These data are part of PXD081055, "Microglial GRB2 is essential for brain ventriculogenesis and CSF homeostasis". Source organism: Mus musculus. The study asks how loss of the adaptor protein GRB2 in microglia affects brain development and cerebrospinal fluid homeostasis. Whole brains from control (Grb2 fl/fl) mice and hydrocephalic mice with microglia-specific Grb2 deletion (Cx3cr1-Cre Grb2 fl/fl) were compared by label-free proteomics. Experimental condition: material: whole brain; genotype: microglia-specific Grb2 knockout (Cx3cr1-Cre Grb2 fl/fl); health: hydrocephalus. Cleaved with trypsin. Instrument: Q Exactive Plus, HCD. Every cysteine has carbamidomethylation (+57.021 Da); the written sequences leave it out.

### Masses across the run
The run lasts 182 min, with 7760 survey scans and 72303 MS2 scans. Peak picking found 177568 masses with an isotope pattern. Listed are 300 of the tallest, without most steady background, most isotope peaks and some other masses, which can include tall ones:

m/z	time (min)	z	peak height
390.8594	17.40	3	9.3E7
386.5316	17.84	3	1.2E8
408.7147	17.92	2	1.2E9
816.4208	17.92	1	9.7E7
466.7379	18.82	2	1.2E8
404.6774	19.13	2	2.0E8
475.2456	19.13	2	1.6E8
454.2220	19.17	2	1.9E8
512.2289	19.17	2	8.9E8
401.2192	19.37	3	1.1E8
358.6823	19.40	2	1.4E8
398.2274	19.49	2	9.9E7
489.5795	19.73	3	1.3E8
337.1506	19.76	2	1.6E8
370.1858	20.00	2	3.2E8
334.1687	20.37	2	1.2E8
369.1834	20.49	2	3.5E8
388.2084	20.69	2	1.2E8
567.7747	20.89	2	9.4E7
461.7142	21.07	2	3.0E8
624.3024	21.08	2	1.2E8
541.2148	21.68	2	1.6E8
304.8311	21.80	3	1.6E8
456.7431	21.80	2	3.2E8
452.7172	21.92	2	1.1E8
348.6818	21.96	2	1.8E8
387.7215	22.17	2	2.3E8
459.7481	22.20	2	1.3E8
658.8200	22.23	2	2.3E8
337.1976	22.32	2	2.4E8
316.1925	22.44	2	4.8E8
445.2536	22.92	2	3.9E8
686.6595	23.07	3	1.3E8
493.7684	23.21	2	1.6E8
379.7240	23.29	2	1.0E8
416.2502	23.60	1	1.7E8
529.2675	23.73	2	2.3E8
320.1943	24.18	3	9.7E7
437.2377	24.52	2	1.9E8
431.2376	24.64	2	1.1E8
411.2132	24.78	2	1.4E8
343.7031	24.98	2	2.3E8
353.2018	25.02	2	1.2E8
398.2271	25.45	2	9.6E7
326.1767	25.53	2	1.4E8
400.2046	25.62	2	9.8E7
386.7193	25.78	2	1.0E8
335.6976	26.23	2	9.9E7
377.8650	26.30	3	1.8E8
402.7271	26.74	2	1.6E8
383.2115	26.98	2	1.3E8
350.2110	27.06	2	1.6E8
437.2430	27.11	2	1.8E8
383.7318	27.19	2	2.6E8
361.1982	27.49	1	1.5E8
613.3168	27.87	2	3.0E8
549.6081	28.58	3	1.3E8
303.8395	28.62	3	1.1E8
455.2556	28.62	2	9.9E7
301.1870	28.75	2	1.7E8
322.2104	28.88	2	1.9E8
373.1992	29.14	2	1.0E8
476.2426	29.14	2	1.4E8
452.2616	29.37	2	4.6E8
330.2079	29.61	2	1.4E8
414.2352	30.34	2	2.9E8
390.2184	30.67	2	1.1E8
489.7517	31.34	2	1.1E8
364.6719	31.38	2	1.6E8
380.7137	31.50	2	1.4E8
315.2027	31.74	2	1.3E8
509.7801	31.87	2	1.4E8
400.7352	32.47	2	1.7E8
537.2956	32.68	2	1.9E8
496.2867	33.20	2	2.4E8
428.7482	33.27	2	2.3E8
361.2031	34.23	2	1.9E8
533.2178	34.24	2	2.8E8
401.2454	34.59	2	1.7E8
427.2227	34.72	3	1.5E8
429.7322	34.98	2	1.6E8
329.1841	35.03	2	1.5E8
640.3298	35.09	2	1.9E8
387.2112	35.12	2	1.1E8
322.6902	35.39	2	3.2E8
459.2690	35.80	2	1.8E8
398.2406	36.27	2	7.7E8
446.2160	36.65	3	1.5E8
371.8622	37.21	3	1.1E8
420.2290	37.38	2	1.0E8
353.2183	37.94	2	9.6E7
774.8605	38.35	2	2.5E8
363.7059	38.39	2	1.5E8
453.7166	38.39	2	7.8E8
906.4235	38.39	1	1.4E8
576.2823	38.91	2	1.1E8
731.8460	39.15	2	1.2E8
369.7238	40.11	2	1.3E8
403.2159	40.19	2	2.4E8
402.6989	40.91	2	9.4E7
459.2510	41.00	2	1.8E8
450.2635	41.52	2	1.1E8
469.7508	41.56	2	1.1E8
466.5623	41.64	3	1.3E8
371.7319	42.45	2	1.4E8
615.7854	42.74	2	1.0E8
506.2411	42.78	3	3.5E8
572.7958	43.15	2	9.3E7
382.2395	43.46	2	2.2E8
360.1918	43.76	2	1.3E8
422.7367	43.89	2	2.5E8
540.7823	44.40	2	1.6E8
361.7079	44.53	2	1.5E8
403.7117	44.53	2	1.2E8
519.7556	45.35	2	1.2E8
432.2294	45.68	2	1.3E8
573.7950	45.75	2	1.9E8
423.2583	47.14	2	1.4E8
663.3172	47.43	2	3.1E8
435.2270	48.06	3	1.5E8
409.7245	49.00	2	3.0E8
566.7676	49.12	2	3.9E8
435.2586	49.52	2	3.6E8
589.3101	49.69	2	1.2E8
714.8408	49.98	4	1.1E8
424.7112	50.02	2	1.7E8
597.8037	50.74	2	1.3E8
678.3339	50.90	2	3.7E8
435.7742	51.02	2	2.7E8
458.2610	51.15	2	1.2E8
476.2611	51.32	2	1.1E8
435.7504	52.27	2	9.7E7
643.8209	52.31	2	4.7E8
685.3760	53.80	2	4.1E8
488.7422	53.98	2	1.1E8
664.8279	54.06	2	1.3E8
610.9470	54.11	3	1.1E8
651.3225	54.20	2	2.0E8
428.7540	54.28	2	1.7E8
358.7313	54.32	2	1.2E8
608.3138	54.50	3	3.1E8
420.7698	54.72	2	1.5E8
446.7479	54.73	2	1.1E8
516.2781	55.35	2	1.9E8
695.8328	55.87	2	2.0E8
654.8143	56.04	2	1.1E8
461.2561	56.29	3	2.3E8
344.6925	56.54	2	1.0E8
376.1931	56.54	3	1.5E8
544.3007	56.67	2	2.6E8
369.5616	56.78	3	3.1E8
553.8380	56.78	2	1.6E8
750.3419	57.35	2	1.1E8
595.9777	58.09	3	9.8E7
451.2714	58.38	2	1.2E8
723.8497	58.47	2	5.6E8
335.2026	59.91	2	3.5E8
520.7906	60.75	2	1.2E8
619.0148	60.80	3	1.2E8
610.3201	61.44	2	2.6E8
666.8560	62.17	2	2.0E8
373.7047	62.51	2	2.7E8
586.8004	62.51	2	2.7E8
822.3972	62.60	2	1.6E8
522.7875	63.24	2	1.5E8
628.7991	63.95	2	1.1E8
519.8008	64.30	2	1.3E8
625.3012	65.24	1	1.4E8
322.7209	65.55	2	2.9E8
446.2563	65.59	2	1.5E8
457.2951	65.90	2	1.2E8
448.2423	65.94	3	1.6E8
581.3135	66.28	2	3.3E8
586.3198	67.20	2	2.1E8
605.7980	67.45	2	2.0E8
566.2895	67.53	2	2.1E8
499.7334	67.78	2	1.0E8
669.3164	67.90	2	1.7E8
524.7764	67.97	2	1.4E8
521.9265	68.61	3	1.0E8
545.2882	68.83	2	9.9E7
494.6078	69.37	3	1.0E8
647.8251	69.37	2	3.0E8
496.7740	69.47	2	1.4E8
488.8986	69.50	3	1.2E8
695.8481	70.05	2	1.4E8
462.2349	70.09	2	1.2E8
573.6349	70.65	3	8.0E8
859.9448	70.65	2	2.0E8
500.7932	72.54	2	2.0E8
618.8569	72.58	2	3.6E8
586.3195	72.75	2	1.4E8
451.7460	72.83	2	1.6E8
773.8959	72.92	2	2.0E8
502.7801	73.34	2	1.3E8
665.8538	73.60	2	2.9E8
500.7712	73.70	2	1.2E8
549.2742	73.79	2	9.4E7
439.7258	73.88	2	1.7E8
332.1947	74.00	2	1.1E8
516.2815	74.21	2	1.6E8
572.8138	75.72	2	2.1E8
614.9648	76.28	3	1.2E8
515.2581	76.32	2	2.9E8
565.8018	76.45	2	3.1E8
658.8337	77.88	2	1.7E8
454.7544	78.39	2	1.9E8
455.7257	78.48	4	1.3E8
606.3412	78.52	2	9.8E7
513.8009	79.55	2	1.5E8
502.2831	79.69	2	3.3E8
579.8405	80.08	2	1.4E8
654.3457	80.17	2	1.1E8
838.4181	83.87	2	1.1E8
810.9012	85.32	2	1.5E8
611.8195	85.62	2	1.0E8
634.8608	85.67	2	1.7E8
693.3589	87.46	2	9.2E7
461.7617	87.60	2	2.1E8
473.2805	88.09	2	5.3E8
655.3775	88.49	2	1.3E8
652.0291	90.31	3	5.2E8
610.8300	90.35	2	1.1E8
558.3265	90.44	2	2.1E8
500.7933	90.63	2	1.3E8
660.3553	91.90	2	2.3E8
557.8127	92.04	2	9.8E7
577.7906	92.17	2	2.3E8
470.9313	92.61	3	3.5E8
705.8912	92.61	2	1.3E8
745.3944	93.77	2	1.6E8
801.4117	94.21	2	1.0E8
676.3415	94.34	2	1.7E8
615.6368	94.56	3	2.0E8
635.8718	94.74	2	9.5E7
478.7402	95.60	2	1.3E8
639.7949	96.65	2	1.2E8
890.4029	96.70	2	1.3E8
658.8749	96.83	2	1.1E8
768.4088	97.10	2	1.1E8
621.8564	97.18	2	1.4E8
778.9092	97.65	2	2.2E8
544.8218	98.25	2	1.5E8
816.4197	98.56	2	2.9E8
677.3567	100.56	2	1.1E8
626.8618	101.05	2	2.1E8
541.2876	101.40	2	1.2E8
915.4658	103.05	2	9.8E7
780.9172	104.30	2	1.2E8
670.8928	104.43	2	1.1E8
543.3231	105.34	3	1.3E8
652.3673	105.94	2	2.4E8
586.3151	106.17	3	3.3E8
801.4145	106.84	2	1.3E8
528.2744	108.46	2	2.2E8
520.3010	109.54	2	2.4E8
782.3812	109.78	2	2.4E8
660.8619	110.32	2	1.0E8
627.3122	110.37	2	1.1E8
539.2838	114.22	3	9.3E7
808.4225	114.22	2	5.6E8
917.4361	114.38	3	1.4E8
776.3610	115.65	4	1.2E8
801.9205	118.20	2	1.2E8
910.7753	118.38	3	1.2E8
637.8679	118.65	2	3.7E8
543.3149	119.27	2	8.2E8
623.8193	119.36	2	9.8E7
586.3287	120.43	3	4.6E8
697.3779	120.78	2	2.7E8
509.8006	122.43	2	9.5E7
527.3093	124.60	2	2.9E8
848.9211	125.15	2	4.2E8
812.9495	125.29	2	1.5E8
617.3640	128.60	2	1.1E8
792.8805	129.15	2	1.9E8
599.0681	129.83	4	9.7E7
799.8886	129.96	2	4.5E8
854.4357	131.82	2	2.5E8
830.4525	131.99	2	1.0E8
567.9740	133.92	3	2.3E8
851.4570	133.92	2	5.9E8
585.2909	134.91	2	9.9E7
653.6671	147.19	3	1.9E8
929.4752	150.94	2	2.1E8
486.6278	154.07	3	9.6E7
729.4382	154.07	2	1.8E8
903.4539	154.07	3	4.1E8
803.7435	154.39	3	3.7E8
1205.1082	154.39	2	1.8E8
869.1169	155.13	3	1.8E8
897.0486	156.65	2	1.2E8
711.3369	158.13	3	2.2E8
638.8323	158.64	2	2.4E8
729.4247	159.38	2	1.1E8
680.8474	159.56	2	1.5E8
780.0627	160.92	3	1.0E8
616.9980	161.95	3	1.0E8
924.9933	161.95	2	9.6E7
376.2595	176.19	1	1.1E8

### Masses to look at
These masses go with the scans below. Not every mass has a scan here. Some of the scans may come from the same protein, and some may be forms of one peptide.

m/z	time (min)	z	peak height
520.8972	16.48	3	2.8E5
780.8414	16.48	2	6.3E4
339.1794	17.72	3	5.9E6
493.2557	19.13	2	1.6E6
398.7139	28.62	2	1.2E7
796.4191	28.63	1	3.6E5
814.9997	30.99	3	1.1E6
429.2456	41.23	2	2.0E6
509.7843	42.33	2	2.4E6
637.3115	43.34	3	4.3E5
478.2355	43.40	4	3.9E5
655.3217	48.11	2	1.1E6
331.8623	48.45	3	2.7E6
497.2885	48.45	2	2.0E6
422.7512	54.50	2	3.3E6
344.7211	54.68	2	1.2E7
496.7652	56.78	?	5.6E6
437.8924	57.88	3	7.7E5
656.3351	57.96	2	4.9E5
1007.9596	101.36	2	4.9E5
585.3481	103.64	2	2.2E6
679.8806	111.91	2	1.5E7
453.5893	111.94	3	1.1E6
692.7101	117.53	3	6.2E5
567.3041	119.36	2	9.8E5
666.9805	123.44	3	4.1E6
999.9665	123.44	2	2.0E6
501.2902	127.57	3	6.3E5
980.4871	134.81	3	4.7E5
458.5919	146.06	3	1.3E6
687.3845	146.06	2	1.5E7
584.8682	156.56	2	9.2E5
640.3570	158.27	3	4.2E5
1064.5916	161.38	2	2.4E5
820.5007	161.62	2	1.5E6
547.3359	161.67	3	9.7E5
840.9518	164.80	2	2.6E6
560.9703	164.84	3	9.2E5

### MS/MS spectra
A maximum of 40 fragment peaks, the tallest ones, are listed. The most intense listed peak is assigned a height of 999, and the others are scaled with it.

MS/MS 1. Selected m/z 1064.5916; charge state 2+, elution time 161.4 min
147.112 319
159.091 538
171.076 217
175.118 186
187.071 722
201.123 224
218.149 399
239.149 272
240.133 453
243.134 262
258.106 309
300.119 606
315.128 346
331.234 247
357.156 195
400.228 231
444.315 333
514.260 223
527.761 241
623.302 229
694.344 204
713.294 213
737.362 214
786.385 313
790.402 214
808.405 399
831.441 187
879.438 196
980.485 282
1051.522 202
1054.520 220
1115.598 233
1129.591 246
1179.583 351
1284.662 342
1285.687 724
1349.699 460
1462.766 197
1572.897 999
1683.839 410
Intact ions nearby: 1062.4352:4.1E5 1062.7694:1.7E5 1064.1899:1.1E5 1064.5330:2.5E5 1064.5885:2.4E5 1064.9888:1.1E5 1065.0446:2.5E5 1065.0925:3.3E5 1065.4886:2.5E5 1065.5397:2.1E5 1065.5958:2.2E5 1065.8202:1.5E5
ID: [Acetyl]-AGEQKPSSNLLEQFILLAK
Confidence: 0.99
Interpreted peaks: 147.112 -> y1+, 171.076 -> b2+, 201.123 -> y2-NH3+, 218.149 -> y2+, 300.119 -> b3+, 315.128 -> GEQ internal, 331.234 -> y3+, 444.315 -> y4+, 527.761 -> b10++, 786.385 -> b14++, 1054.520 -> b10+, 1572.897 -> y14+

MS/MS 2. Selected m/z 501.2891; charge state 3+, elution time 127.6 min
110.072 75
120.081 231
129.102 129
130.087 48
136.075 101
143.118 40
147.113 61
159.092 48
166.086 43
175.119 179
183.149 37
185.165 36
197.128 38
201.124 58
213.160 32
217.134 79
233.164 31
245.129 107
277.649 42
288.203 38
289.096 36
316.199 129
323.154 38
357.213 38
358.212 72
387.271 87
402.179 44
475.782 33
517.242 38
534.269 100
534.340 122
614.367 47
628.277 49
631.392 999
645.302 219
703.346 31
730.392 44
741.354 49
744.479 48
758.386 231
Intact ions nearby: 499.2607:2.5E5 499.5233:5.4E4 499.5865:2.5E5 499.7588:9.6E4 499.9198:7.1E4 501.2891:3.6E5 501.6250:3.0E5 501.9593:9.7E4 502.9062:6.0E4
ID: KEVCQLLPFLVR
Confidence: 0.99
Interpreted peaks: 120.081 -> Imm-F, 175.119 -> y1+, 185.165 -> LV-CO internal, 213.160 -> LV internal, 217.134 -> PF-CO internal, 245.129 -> PF internal, 289.096 -> CQ internal, 316.199 -> y5++, 323.154 -> b5++, 357.213 -> b3+, 358.212 -> LPF internal, 387.271 -> y3+, 402.179 -> CQL internal, 517.242 -> b4+, 534.340 -> y4+, 614.367 -> y5-NH3+, 628.277 -> b5-NH3+, 631.392 -> y5+, 645.302 -> b5+, 730.392 -> a6+, 741.354 -> b6-NH3+, 744.479 -> y6+, 758.386 -> b6+

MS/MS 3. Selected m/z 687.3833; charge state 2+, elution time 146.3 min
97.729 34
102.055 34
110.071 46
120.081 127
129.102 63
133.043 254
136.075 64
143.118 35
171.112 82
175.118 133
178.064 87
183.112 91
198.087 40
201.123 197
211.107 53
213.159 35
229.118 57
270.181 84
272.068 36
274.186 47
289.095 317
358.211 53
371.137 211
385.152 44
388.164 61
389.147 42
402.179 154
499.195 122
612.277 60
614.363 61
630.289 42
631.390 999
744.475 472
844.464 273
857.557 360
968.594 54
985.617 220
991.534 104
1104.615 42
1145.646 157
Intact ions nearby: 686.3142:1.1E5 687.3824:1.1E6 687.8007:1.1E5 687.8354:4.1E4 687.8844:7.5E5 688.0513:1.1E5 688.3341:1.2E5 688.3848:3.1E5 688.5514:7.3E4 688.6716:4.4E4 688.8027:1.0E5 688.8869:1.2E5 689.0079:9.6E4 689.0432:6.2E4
Against scan 2, this peptide measures about 128.09 Da lighter. Recurring here: scan 2's y1+, y5+ and y6+. Moved by the same mass: that scan's b3+ to 229.118 (b2+ here), b4+ to 389.147 (b3+ here), b6+ to 630.289 (b5+ here).
ID: EVCQLLPFLVR
Confidence: 0.99
Interpreted peaks: 102.055 -> a1+, 120.081 -> Imm-F, 133.043 -> Imm-C(cam), 175.118 -> y1+, 201.123 -> a2+, 211.107 -> b2-H2O+, 213.159 -> LV internal, 229.118 -> b2+, 274.186 -> y2+, 289.095 -> CQ internal, 358.211 -> LPF internal, 371.137 -> b3-H2O+, 388.164 -> VCQ internal, 389.147 -> b3+, 402.179 -> CQL internal, 499.195 -> b4-H2O+, 612.277 -> b5-H2O+, 614.363 -> y5-NH3+, 630.289 -> b5+, 631.390 -> y5+, 744.475 -> y6+, 857.557 -> y7+, 968.594 -> y8-NH3+, 985.617 -> y8+, 1145.646 -> y9+

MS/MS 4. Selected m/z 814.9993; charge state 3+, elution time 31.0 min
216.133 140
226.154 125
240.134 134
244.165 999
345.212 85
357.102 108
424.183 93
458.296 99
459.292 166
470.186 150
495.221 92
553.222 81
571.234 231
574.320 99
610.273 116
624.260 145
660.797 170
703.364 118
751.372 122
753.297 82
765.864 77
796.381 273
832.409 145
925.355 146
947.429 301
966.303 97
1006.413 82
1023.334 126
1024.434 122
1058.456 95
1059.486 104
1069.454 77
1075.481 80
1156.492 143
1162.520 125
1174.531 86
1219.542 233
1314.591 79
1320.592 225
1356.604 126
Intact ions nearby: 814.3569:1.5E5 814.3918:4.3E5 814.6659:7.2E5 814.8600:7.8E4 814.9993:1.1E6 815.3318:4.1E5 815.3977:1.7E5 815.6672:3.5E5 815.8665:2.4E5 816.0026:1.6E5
ID: not identified

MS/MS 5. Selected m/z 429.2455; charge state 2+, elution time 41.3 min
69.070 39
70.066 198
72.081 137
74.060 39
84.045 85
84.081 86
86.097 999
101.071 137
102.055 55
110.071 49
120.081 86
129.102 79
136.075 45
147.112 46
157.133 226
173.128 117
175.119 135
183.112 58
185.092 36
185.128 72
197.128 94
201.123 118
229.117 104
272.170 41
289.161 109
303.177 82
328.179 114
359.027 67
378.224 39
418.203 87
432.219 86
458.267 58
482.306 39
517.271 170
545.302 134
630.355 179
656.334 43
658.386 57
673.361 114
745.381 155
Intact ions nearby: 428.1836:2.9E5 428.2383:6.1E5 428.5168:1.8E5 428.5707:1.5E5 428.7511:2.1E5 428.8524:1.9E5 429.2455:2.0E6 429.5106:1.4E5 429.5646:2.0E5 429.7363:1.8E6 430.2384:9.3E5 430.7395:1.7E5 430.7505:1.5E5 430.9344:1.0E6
ID: ALQLEGAR
Confidence: 0.99
Interpreted peaks: 84.045 -> Imm-E-H2O, 86.097 -> Imm-L/I, 101.071 -> Imm-Q, 102.055 -> Imm-E, 157.133 -> a2+, 175.119 -> y1+, 185.128 -> b2+, 303.177 -> y3+, 328.179 -> y6-H2O++, 432.219 -> y4+, 545.302 -> y5+, 656.334 -> y6-NH3+, 673.361 -> y6+

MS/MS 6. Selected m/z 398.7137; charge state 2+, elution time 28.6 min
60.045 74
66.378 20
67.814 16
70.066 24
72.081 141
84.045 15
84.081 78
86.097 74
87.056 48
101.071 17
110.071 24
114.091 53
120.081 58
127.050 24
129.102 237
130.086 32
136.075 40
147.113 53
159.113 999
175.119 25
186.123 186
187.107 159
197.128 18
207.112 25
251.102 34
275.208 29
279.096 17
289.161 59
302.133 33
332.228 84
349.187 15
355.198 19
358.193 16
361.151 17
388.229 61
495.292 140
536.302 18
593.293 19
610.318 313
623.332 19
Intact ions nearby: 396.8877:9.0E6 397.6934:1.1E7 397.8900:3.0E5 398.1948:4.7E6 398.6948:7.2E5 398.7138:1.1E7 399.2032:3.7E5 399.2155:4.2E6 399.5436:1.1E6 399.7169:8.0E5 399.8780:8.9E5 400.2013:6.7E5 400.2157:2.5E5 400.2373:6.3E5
ID: SFTEKGK
Confidence: 0.95
Interpreted peaks: 60.045 -> a1+, 84.045 -> Imm-E-H2O, 84.081 -> Imm-K-NH3, 120.081 -> Imm-F, 129.102 -> y1-H2O+, 130.086 -> y1-NH3+, 147.113 -> y1+, 186.123 -> y2-H2O+, 187.107 -> y2-NH3+, 207.112 -> a2+, 332.228 -> y3+, 355.198 -> y6++, 593.293 -> b5+

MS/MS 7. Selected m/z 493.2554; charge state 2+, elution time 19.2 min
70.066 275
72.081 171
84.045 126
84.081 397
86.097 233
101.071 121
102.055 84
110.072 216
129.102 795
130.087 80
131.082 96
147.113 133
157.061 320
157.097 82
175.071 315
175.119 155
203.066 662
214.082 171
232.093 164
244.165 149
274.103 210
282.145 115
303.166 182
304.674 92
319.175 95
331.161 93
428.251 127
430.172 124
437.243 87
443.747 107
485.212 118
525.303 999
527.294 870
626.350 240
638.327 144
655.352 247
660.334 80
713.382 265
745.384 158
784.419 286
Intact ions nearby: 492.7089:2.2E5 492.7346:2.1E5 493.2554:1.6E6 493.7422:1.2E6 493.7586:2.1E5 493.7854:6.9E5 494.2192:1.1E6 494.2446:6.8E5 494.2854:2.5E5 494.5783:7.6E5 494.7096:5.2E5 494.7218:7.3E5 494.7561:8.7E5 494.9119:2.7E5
ID: SSGVQPSPAR
Confidence: 0.99
Interpreted peaks: 70.066 -> Imm-P, 72.081 -> Imm-V, 84.045 -> Imm-Q-NH3, 101.071 -> Imm-Q, 157.061 -> b2-H2O+, 175.071 -> b2+, 175.119 -> y1+, 214.082 -> b3-H2O+, 232.093 -> b3+, 282.145 -> PSP internal, 303.166 -> a4+, 319.175 -> y6-H2O++, 331.161 -> b4+, 527.294 -> y5+, 638.327 -> y6-NH3+, 655.352 -> y6+
Probably co-isolated: SDASTPPSPK, 2+, precursor 493.74. Ions: 147.113 -> y1+, 203.066 -> b2+, 244.165 -> y2+, 274.103 -> b3+, 428.251 -> y4+, 525.303 -> y5+, 626.350 -> y6+, 713.382 -> y7+, 784.419 -> y8+

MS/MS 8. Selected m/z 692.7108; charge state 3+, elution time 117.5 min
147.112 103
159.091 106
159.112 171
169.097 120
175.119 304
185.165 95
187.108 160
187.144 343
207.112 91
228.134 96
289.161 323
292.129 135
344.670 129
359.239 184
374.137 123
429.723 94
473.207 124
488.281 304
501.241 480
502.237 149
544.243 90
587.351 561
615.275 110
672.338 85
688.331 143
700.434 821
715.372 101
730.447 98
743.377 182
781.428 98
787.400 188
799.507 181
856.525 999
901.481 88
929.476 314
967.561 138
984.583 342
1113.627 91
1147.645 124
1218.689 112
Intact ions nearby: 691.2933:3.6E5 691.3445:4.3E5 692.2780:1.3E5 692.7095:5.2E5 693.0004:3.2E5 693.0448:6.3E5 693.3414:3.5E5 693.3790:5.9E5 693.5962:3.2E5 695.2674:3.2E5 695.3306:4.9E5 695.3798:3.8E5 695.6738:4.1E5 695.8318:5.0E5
ID: SVKPEM[Oxidation]VAAYQGVLVELAR
Confidence: 0.99
Interpreted peaks: 159.112 -> a2+, 169.097 -> b2-H2O+, 175.119 -> y1+, 187.108 -> b2+, 292.129 -> YQ internal, 344.670 -> b6++, 359.239 -> y3+, 374.137 -> PEM[Oxidation] internal, 429.723 -> b8++, 473.207 -> PEM[Oxidation]V internal, 488.281 -> y4+, 544.243 -> PEM[Oxidation]VA internal, 587.351 -> y5+, 688.331 -> b6+, 700.434 -> y6+, 787.400 -> b7+, 799.507 -> y7+, 856.525 -> y8+, 901.481 -> a9+, 929.476 -> b9+, 967.561 -> y9-NH3+, 984.583 -> y9+, 1147.645 -> y10+, 1218.689 -> y11+

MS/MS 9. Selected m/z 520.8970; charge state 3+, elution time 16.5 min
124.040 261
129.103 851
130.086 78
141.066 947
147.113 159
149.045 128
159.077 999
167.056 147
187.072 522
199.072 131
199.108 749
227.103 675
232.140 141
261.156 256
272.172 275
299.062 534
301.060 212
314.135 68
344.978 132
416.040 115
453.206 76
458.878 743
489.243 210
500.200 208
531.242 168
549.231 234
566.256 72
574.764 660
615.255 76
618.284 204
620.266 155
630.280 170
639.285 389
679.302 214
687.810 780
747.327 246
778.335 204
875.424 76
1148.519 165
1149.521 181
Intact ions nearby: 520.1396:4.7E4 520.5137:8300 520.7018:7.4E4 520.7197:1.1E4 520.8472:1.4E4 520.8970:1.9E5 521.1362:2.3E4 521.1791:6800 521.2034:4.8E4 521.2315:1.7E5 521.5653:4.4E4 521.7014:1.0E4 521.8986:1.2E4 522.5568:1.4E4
ID: GEPESGEKEENNNK
Confidence: 0.99
Interpreted peaks: 129.103 -> y1-H2O+, 130.086 -> y1-NH3+, 147.113 -> y1+, 159.077 -> a2+, 187.072 -> b2+, 199.108 -> EP-CO internal, 227.103 -> EP internal, 261.156 -> y2+, 314.135 -> PES internal, 458.878 -> y12+++, 489.243 -> y4+, 500.200 -> b5+, 531.242 -> y9++, 566.256 -> y10-NH3++, 574.764 -> y10++, 618.284 -> y5+, 630.280 -> y11-H2O++, 639.285 -> y11++, 679.302 -> y12-NH3++, 687.810 -> y12++, 747.327 -> y6+, 875.424 -> y7+, 1148.519 -> y10+, 1149.521 -> y10+ isotope

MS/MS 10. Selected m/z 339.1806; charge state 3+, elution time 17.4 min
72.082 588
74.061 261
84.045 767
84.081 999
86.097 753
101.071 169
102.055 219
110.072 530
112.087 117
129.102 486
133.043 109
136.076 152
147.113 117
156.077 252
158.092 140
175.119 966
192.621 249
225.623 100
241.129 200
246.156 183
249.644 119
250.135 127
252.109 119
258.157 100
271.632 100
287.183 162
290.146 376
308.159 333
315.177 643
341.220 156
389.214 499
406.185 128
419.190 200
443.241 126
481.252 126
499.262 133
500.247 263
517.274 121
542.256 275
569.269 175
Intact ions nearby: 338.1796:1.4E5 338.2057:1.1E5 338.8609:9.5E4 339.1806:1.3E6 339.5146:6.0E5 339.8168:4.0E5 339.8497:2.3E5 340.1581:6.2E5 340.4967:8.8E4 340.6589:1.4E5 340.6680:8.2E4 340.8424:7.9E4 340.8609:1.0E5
ID: SR[Methyl]GPSQVDR
Confidence: 0.90
Interpreted peaks: 72.082 -> Imm-V, 84.045 -> Imm-Q-NH3, 101.071 -> Imm-Q, 112.087 -> Imm-R-NH3, 158.092 -> b3++, 175.119 -> y1+, 241.129 -> b2-NH3+, 250.135 -> b5++, 258.157 -> b2+, 287.183 -> a3+, 290.146 -> y2+, 315.177 -> b3+, 389.214 -> y3+, 481.252 -> b5-H2O+, 499.262 -> b5+, 500.247 -> y4-NH3+, 517.274 -> y4+

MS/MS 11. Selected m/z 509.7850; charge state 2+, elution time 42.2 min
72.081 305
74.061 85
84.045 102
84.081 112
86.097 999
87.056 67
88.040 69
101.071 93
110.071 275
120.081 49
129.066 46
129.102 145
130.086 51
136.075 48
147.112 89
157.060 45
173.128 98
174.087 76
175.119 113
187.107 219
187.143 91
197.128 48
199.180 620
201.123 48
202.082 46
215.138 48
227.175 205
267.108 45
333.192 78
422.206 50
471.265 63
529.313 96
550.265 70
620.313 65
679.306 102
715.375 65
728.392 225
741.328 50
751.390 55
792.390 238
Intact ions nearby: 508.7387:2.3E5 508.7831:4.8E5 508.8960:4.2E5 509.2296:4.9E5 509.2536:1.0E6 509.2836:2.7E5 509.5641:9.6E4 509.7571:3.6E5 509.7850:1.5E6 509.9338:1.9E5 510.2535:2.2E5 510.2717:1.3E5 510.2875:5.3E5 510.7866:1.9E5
ID: LILEQM[Oxidation]QK
Confidence: 0.99
Interpreted peaks: 84.045 -> Imm-E-H2O, 84.081 -> Imm-K-NH3, 86.097 -> Imm-L/I, 101.071 -> Imm-Q, 129.102 -> y1-H2O+, 130.086 -> y1-NH3+, 147.112 -> y1+, 199.180 -> a2+, 227.175 -> b2+, 422.206 -> y3+, 550.265 -> y4+, 679.306 -> y5+, 728.392 -> y6-CH4SO+, 792.390 -> y6+

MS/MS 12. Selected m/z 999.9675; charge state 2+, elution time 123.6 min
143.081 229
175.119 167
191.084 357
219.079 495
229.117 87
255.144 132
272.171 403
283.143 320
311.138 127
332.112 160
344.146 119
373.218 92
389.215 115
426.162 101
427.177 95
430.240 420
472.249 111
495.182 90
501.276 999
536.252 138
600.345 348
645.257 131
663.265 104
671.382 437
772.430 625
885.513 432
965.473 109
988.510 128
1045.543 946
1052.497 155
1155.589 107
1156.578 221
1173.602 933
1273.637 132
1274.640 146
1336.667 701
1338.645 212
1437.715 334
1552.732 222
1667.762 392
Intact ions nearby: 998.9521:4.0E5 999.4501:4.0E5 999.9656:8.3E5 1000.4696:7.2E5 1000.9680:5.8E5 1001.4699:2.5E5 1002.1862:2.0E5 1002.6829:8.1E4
ID: SMIDDTYQCLTAVAGTPR
Confidence: 0.99
Interpreted peaks: 175.119 -> y1+, 191.084 -> a2+, 219.079 -> b2+, 229.117 -> ID internal, 255.144 -> y2-NH3+, 272.171 -> y2+, 344.146 -> IDD internal, 373.218 -> y3+, 430.240 -> y4+, 501.276 -> y5+, 600.345 -> y6+, 645.257 -> b6-H2O+, 663.265 -> b6+, 671.382 -> y7+, 772.430 -> y8+, 885.513 -> y9+, 1045.543 -> y10+, 1155.589 -> y11-H2O+, 1156.578 -> y11-NH3+, 1173.602 -> y11+, 1336.667 -> y12+, 1437.715 -> y13+, 1552.732 -> y14+, 1667.762 -> y15+
Probably co-isolated: YFDSFGDLSSASAIM[Oxidation]GNAK, 2+, precursor 998.95. Ions: 311.138 -> b2+, 389.215 -> y4+, 426.162 -> b3+, 536.252 -> y5+, 965.473 -> y10+, 1052.497 -> y11+

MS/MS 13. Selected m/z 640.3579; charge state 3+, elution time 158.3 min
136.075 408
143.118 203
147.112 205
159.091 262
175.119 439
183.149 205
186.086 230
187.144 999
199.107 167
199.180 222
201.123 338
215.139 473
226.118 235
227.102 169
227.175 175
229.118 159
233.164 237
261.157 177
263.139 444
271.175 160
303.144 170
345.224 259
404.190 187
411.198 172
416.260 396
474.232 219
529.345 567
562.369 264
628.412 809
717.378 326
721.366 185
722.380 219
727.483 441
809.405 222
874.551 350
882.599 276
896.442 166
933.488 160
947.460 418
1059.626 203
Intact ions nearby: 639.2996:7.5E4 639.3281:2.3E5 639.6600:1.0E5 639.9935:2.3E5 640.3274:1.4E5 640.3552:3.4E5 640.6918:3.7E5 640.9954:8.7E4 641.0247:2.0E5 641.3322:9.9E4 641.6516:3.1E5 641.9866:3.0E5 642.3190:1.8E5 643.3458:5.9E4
ID: TIFWSPQGQFVVLAGLR
Confidence: 0.99
Interpreted peaks: 159.091 -> Imm-W, 175.119 -> y1+, 186.086 -> QG internal, 187.144 -> a2+, 215.139 -> b2+, 226.118 -> PQ internal, 233.164 -> IF-CO internal, 261.157 -> IF internal, 271.175 -> y2-NH3+, 345.224 -> y3+, 411.198 -> PQGQ internal, 416.260 -> y4+, 529.345 -> y5+, 628.412 -> y6+, 727.483 -> y7+, 874.551 -> y8+, 1059.626 -> y10+

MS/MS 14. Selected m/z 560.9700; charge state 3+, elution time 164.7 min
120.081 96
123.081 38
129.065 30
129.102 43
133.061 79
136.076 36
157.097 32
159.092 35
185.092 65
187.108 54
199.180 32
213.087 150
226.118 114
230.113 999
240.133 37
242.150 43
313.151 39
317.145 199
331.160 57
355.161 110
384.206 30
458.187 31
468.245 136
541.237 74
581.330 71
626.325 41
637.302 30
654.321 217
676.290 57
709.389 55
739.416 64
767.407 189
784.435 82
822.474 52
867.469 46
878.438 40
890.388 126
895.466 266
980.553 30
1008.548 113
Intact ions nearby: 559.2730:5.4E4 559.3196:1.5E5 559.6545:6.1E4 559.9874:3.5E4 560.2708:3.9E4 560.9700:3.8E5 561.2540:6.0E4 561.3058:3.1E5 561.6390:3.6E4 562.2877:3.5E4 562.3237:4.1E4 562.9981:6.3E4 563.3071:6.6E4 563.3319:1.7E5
ID: WPQELLQLLGSVSPN
Confidence: 0.99
Interpreted peaks: 133.061 -> y1+, 157.097 -> SP-CO internal, 159.092 -> Imm-W, 185.092 -> SP internal, 187.108 -> SV internal, 213.087 -> y2-NH3+, 226.118 -> PQ internal, 230.113 -> y2+, 242.150 -> LQ internal, 317.145 -> y3+, 331.160 -> GSVS internal, 355.161 -> PQE internal, 384.206 -> a3+, 468.245 -> PQEL internal, 541.237 -> b4+, 581.330 -> PQELL internal, 626.325 -> a5+, 637.302 -> b5-NH3+, 654.321 -> b5+, 709.389 -> PQELLQ internal, 739.416 -> a6+, 767.407 -> b6+, 867.469 -> a7+, 878.438 -> b7-NH3+, 895.466 -> b7+, 980.553 -> a8+, 1008.548 -> b8+

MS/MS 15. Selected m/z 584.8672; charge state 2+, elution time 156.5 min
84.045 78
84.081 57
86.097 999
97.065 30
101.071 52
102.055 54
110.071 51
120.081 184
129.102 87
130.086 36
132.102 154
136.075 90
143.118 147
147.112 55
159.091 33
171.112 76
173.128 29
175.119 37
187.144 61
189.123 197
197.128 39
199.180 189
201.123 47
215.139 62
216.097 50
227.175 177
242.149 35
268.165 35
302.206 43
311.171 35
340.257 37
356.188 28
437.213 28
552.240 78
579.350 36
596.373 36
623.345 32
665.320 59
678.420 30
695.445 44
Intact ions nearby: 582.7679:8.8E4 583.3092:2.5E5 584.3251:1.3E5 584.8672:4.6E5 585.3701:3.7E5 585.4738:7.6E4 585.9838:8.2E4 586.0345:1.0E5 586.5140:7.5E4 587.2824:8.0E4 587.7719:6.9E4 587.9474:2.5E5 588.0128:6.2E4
ID: LLLAANVATLGL
Confidence: 0.99
Interpreted peaks: 86.097 -> Imm-L/I, 132.102 -> y1+, 171.112 -> y2-H2O+, 187.144 -> TL-CO internal, 189.123 -> y2+, 197.128 -> TL-H2O internal, 199.180 -> a2+, 215.139 -> TL internal, 227.175 -> b2+, 302.206 -> y3+, 340.257 -> b3+, 579.350 -> b6-NH3+, 596.373 -> b6+, 678.420 -> b7-NH3+, 695.445 -> b7+

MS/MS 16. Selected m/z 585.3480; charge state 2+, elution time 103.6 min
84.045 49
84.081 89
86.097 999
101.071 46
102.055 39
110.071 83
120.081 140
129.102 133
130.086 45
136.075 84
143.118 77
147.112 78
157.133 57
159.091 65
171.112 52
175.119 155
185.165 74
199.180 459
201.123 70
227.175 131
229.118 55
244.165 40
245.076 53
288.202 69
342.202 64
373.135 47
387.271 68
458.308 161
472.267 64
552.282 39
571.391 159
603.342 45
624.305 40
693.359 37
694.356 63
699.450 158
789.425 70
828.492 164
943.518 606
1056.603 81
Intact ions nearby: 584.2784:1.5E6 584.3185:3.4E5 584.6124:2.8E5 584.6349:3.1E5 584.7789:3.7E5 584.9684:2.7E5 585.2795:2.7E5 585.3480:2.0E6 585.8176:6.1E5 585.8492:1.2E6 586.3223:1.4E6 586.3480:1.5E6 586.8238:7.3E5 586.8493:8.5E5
ID: LLDEQLAVLR
Confidence: 0.99
Interpreted peaks: 84.045 -> Imm-E-H2O, 86.097 -> Imm-L/I, 101.071 -> Imm-Q, 102.055 -> Imm-E, 143.118 -> AV-CO internal, 171.112 -> AV internal, 175.119 -> y1+, 199.180 -> a2+, 201.123 -> LD-CO internal, 227.175 -> b2+, 229.118 -> LD internal, 245.076 -> DE internal, 288.202 -> y2+, 342.202 -> b3+, 373.135 -> DEQ internal, 387.271 -> y3+, 458.308 -> y4+, 472.267 -> y8++, 571.391 -> y5+, 699.450 -> y6+, 828.492 -> y7+, 943.518 -> y8+, 1056.603 -> y9+

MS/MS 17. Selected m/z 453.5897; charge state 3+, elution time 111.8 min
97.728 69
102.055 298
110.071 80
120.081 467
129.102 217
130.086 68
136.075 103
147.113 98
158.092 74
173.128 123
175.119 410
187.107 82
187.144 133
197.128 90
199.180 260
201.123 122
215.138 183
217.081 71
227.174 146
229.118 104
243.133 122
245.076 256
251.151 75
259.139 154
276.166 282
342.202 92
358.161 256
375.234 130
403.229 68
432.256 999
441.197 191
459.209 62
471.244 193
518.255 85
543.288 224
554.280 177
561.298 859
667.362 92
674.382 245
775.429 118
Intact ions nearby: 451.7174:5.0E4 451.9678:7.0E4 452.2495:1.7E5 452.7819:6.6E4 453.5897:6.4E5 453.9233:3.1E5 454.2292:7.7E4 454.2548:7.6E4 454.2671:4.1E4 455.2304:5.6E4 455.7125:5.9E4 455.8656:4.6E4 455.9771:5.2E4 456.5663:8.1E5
ID: LLDELTLEGVTR
Confidence: 0.99
Interpreted peaks: 102.055 -> Imm-E, 158.092 -> y1-NH3+, 173.128 -> VT-CO internal, 175.119 -> y1+, 187.144 -> LT-CO internal, 197.128 -> LT-H2O internal, 199.180 -> a2+, 201.123 -> VT internal, 215.138 -> LT internal, 217.081 -> DE-CO internal, 227.174 -> b2+, 229.118 -> LD internal, 243.133 -> EL internal, 245.076 -> DE internal, 259.139 -> y2-NH3+, 276.166 -> y2+, 342.202 -> b3+, 358.161 -> LDE internal, 375.234 -> y3+, 432.256 -> y4+, 459.209 -> DELT internal, 471.244 -> b4+, 543.288 -> y5-H2O+, 561.298 -> y5+, 667.362 -> b6-H2O+, 674.382 -> y6+, 775.429 -> y7+

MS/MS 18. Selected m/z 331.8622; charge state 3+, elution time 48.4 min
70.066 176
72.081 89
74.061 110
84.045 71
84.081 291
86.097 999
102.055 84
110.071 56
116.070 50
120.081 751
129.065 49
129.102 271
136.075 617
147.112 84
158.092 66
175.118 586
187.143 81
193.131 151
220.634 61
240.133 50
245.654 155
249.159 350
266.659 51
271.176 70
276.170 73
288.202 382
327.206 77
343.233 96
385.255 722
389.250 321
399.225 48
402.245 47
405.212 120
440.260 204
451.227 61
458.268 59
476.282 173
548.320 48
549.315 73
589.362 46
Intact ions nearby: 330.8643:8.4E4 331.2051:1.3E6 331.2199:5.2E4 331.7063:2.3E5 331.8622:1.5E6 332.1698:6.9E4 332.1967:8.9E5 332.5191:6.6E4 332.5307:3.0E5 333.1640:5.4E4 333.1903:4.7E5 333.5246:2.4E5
ID: FKELSTLR
Confidence: 0.90
Interpreted peaks: 74.061 -> Imm-T, 84.045 -> Imm-E-H2O, 84.081 -> Imm-K-NH3, 86.097 -> Imm-L/I, 102.055 -> Imm-E, 120.081 -> Imm-F, 158.092 -> y1-NH3+, 175.118 -> y1+, 271.176 -> y2-NH3+, 276.170 -> b2+, 288.202 -> y2+, 389.250 -> y3+, 405.212 -> b3+, 458.268 -> y4-H2O+, 476.282 -> y4+, 589.362 -> y5+

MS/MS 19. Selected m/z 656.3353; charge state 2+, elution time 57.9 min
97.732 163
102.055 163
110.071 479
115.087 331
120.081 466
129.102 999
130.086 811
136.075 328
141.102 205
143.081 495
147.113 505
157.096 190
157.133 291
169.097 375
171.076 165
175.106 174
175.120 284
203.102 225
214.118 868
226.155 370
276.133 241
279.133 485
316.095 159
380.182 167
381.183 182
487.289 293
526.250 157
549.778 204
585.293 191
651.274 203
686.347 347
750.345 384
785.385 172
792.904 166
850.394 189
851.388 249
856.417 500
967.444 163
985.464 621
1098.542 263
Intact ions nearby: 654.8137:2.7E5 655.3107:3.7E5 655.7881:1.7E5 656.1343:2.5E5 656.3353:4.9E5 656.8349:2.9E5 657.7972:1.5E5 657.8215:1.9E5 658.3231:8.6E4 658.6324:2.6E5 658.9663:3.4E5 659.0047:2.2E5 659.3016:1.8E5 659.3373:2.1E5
ID: AAALEAMKDYTK
Confidence: 0.99
Interpreted peaks: 102.055 -> Imm-E, 115.087 -> a2+, 129.102 -> y1-H2O+, 130.086 -> y1-NH3+, 136.075 -> Imm-Y, 143.081 -> b2+, 147.113 -> y1+, 214.118 -> b3+, 526.250 -> y4+, 549.778 -> y9++, 585.293 -> y10++, 785.385 -> y6+, 856.417 -> y7+, 967.444 -> y8-H2O+, 985.464 -> y8+, 1098.542 -> y9+

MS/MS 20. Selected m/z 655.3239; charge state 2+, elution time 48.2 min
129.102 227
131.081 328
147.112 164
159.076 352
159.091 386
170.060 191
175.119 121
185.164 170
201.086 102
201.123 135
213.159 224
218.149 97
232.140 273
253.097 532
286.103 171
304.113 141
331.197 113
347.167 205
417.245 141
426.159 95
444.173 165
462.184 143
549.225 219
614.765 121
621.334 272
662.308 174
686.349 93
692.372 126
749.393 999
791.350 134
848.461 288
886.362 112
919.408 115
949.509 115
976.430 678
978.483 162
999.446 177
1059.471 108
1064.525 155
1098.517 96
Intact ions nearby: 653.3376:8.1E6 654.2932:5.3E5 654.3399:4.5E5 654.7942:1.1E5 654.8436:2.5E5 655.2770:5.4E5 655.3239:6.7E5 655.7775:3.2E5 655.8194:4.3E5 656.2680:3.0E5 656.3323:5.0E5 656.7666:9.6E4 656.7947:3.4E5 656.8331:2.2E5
ID: TGSESSVDRLMK
Confidence: 0.95
Interpreted peaks: 129.102 -> y1-H2O+, 131.081 -> a2+, 147.112 -> y1+, 159.076 -> b2+, 286.103 -> SES-H2O internal, 304.113 -> SES internal, 444.173 -> b5-H2O+, 462.184 -> b5+, 848.461 -> y7+, 919.408 -> b9+, 1064.525 -> y9+

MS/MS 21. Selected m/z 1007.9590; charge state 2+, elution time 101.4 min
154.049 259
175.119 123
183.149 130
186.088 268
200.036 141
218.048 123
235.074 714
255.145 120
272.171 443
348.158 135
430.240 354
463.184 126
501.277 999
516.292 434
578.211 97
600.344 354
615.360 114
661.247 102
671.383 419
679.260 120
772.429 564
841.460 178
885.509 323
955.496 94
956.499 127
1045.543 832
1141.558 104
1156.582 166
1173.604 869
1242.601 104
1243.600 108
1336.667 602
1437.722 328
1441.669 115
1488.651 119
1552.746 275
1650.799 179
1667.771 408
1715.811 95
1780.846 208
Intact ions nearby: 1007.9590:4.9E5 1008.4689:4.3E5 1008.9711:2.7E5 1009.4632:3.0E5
Compared with scan 12, the neutral mass is about 15.98 Da heavier. Recurring here: scan 12's y8+, y9+, y10+, y11+, y12+, y13+, y14+ and y15+. Shifted by that mass: scan 12's b6+ to 679.260.
ID: SM[Oxidation]IDDTYQCLTAVAGTPR
Confidence: 0.90
Interpreted peaks: 175.119 -> y1+, 235.074 -> b2+, 255.145 -> y2-NH3+, 272.171 -> y2+, 348.158 -> b3+, 430.240 -> y4+, 463.184 -> b4+, 501.277 -> y5+, 578.211 -> b5+, 600.344 -> y6+, 661.247 -> b6-H2O+, 671.383 -> y7+, 679.260 -> b6+, 772.429 -> y8+, 885.509 -> y9+, 1045.543 -> y10+, 1156.582 -> y11-NH3+, 1173.604 -> y11+, 1336.667 -> y12+, 1437.722 -> y13+, 1552.746 -> y14+, 1667.771 -> y15+, 1780.846 -> y16+

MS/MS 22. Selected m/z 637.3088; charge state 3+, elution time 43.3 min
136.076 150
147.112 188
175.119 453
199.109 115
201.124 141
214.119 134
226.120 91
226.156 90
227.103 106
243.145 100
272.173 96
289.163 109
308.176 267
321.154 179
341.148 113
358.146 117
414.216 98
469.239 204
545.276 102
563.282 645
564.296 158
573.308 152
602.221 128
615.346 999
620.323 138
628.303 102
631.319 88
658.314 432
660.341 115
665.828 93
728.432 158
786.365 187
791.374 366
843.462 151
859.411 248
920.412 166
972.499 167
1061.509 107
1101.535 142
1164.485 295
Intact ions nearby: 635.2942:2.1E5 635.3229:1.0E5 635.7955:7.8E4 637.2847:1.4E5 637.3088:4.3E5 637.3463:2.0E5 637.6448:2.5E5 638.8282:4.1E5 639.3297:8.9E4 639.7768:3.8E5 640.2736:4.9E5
ID: EPKPEPMEEDLPENKK
Confidence: 0.90
Interpreted peaks: 147.112 -> y1+, 199.109 -> a2+, 226.156 -> PK internal, 227.103 -> b2+, 243.145 -> NK internal, 308.176 -> y5++, 341.148 -> PEN internal, 358.146 -> EPM internal, 469.239 -> PENK internal, 563.282 -> b5-H2O+, 615.346 -> y5+, 660.341 -> b6-H2O+, 728.432 -> y6+, 791.374 -> b7-H2O+, 843.462 -> y7+, 920.412 -> b8-H2O+, 972.499 -> y8+, 1101.535 -> y9+, 1164.485 -> b10-H2O+

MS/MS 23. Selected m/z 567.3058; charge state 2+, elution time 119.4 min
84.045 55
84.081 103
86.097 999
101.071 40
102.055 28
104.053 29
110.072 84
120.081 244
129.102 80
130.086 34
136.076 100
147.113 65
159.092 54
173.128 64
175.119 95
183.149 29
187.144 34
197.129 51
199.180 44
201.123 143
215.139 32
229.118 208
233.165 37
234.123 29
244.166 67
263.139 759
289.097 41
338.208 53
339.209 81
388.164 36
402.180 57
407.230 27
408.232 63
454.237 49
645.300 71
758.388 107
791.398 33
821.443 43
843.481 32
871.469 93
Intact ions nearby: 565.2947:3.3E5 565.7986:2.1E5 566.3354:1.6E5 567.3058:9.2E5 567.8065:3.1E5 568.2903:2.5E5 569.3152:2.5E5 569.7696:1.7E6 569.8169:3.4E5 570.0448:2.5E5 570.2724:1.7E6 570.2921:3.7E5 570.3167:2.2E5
ID: KEVCQLLPF
Confidence: 0.35
Interpreted peaks: 84.045 -> Imm-E-H2O, 84.081 -> Imm-K-NH3, 86.097 -> Imm-L/I, 101.071 -> Imm-Q, 102.055 -> Imm-E, 120.081 -> Imm-F, 201.123 -> EV-CO internal, 229.118 -> EV internal, 263.139 -> y2+, 289.097 -> CQ internal, 339.209 -> b3-H2O+, 388.164 -> VCQ internal, 402.180 -> CQL internal, 645.300 -> b5+, 758.388 -> b6+, 843.481 -> a7+, 871.469 -> b7+

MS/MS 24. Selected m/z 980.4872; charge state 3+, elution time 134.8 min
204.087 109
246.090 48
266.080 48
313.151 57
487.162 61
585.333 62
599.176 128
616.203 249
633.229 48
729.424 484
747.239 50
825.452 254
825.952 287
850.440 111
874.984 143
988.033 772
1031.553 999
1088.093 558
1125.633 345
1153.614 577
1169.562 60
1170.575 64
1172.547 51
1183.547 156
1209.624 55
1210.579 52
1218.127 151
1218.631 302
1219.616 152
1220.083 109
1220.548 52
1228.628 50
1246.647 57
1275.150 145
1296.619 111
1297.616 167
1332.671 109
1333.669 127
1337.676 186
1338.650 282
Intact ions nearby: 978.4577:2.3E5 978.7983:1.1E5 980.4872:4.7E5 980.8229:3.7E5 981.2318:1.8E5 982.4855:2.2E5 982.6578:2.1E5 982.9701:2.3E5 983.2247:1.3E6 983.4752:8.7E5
ID: GSMNNEMLSPEVGPVRDPLADGVEVLGR as its M+1 isotope
Confidence: 0.90
Interpreted peaks: 246.090 -> MN internal, 487.162 -> b5-NH3+, 616.203 -> b6-NH3+, 633.229 -> b6+, 729.424 -> y7+, 747.239 -> b7-NH3+, 825.452 -> y16++, 825.952 -> y16++ isotope, 874.984 -> y17++, 988.033 -> y19++, 1031.553 -> y20++, 1088.093 -> y21++, 1125.633 -> y11+, 1153.614 -> y22++, 1183.547 -> b23++, 1209.624 -> y23-NH3++, 1218.127 -> y23++, 1218.631 -> y23++ isotope, 1275.150 -> y24++, 1297.616 -> b25++

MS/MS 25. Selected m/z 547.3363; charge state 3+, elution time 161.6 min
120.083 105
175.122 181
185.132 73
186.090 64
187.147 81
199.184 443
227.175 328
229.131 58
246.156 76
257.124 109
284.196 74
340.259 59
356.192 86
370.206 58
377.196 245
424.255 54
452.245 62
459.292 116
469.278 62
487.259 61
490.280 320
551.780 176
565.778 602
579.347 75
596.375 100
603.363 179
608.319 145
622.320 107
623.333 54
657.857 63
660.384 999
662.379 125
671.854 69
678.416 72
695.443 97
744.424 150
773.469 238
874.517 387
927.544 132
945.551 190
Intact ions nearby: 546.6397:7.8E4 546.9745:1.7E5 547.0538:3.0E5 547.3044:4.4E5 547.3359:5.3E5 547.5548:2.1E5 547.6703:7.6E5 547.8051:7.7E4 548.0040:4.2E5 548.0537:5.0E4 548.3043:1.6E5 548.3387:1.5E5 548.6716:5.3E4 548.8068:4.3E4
Compared with scan 15, this peptide measures about 471.27 Da heavier. The peaks in common include that scan's b2+, b3+, b6+ and b7+. Shifted by that mass: that scan's y1+ to 603.363 (y5+ here), y2+ to 660.384 (y6+ here), y3+ to 773.469 (y7+ here).
ID: LLLAANVATLGLLMAR
Confidence: 0.99
Interpreted peaks: 227.175 -> b2+, 229.131 -> y2-NH3+, 246.156 -> y2+, 257.124 -> AAN internal, 284.196 -> LGL internal, 340.259 -> b3+, 356.192 -> AANV internal, 370.206 -> LAAN internal, 377.196 -> y3+, 490.280 -> y4+, 579.347 -> b6-NH3+, 596.375 -> b6+, 603.363 -> y5+, 660.384 -> y6+, 678.416 -> b7-NH3+, 695.443 -> b7+, 773.469 -> y7+, 874.517 -> y8+, 927.544 -> y9-H2O+, 945.551 -> y9+

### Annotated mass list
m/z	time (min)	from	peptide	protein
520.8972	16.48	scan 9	GEPESGEKEENNNK	Hp1bp3
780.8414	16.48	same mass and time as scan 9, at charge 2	GEPESGEKEENNNK	Hp1bp3
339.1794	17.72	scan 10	SR[Methyl]GPSQVDR	Pitpnm1
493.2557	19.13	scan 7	SSGVQPSPAR	Dab2ip
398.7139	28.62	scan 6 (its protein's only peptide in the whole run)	SFTEKGK	Zfp991 (rests on one peptide)
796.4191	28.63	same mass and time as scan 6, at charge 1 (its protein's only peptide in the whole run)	SFTEKGK	Zfp991 (rests on one peptide)
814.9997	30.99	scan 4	unassigned	-
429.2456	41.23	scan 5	ALQLEGAR	Hip1r
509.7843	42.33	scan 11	LILEQM[Oxidation]QK	Stip1
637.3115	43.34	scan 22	EPKPEPMEEDLPENKK	Stip1
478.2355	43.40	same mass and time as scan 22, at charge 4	EPKPEPMEEDLPENKK	Stip1
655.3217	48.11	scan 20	TGSESSVDRLMK	Copg2
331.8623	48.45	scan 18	FKELSTLR	Sptan1
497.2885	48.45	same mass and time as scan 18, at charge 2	FKELSTLR	Sptan1
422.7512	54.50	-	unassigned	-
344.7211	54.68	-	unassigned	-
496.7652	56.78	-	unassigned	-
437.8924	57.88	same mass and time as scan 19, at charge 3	AAALEAMKDYTK	Stip1
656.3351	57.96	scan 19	AAALEAMKDYTK	Stip1
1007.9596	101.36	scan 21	SM[Oxidation]IDDTYQCLTAVAGTPR	Ncdn
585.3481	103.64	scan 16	LLDEQLAVLR	Hip1r
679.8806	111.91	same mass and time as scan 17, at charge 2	LLDELTLEGVTR	Sirt2
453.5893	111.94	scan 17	LLDELTLEGVTR	Sirt2
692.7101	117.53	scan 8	SVKPEM[Oxidation]VAAYQGVLVELAR	Ncdn
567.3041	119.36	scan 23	KEVCQLLPF (only a guess)	Ncdn, if the peptide is right
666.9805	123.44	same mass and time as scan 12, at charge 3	SMIDDTYQCLTAVAGTPR	Ncdn
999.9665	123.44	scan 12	SMIDDTYQCLTAVAGTPR	Ncdn
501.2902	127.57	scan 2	KEVCQLLPFLVR	Ncdn
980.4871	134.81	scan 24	GSMNNEMLSPEVGPVRDPLADGVEVLGR as its M+1 isotope	Pitpnm1
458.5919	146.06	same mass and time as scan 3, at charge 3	EVCQLLPFLVR	Ncdn
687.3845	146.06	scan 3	EVCQLLPFLVR	Ncdn
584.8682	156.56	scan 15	LLLAANVATLGL	Ncdn
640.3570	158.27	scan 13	TIFWSPQGQFVVLAGLR	Eif3b
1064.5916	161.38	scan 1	[Acetyl]-AGEQKPSSNLLEQFILLAK	Cops7b
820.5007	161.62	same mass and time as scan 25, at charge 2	LLLAANVATLGLLMAR	Ncdn
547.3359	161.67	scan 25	LLLAANVATLGLLMAR	Ncdn
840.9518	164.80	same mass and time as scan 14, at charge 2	WPQELLQLLGSVSPN	Ncdn
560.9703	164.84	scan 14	WPQELLQLLGSVSPN	Ncdn

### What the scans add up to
- Scans 2, 3, 8, 12, 14, 15, 21 and 25: 7 peptides of Neurochondrin (Ncdn, Q9Z0E0). These scans cover residues 150-167, 412-423, 563-578 and 663-696 of its 729 residues. Scan 23 may belong here too.
- Scans 5 and 16: 2 peptides of Huntingtin-interacting protein 1-related protein (Hip1r, Q9JKY5). These scans cover residues 421-428 and 616-625 of its 1068 residues.
- Scans 10 and 24: 2 peptides of Membrane-associated phosphatidylinositol transfer protein 1 (Pitpnm1, O35954). These scans cover residues 592-619 and 1209-1217 of its 1243 residues.
- Scans 11, 19 and 22: 3 peptides of Stress-induced-phosphoprotein 1 (Stip1, Q60864). These scans cover residues 208-223, 435-446 and 506-513 of its 543 residues.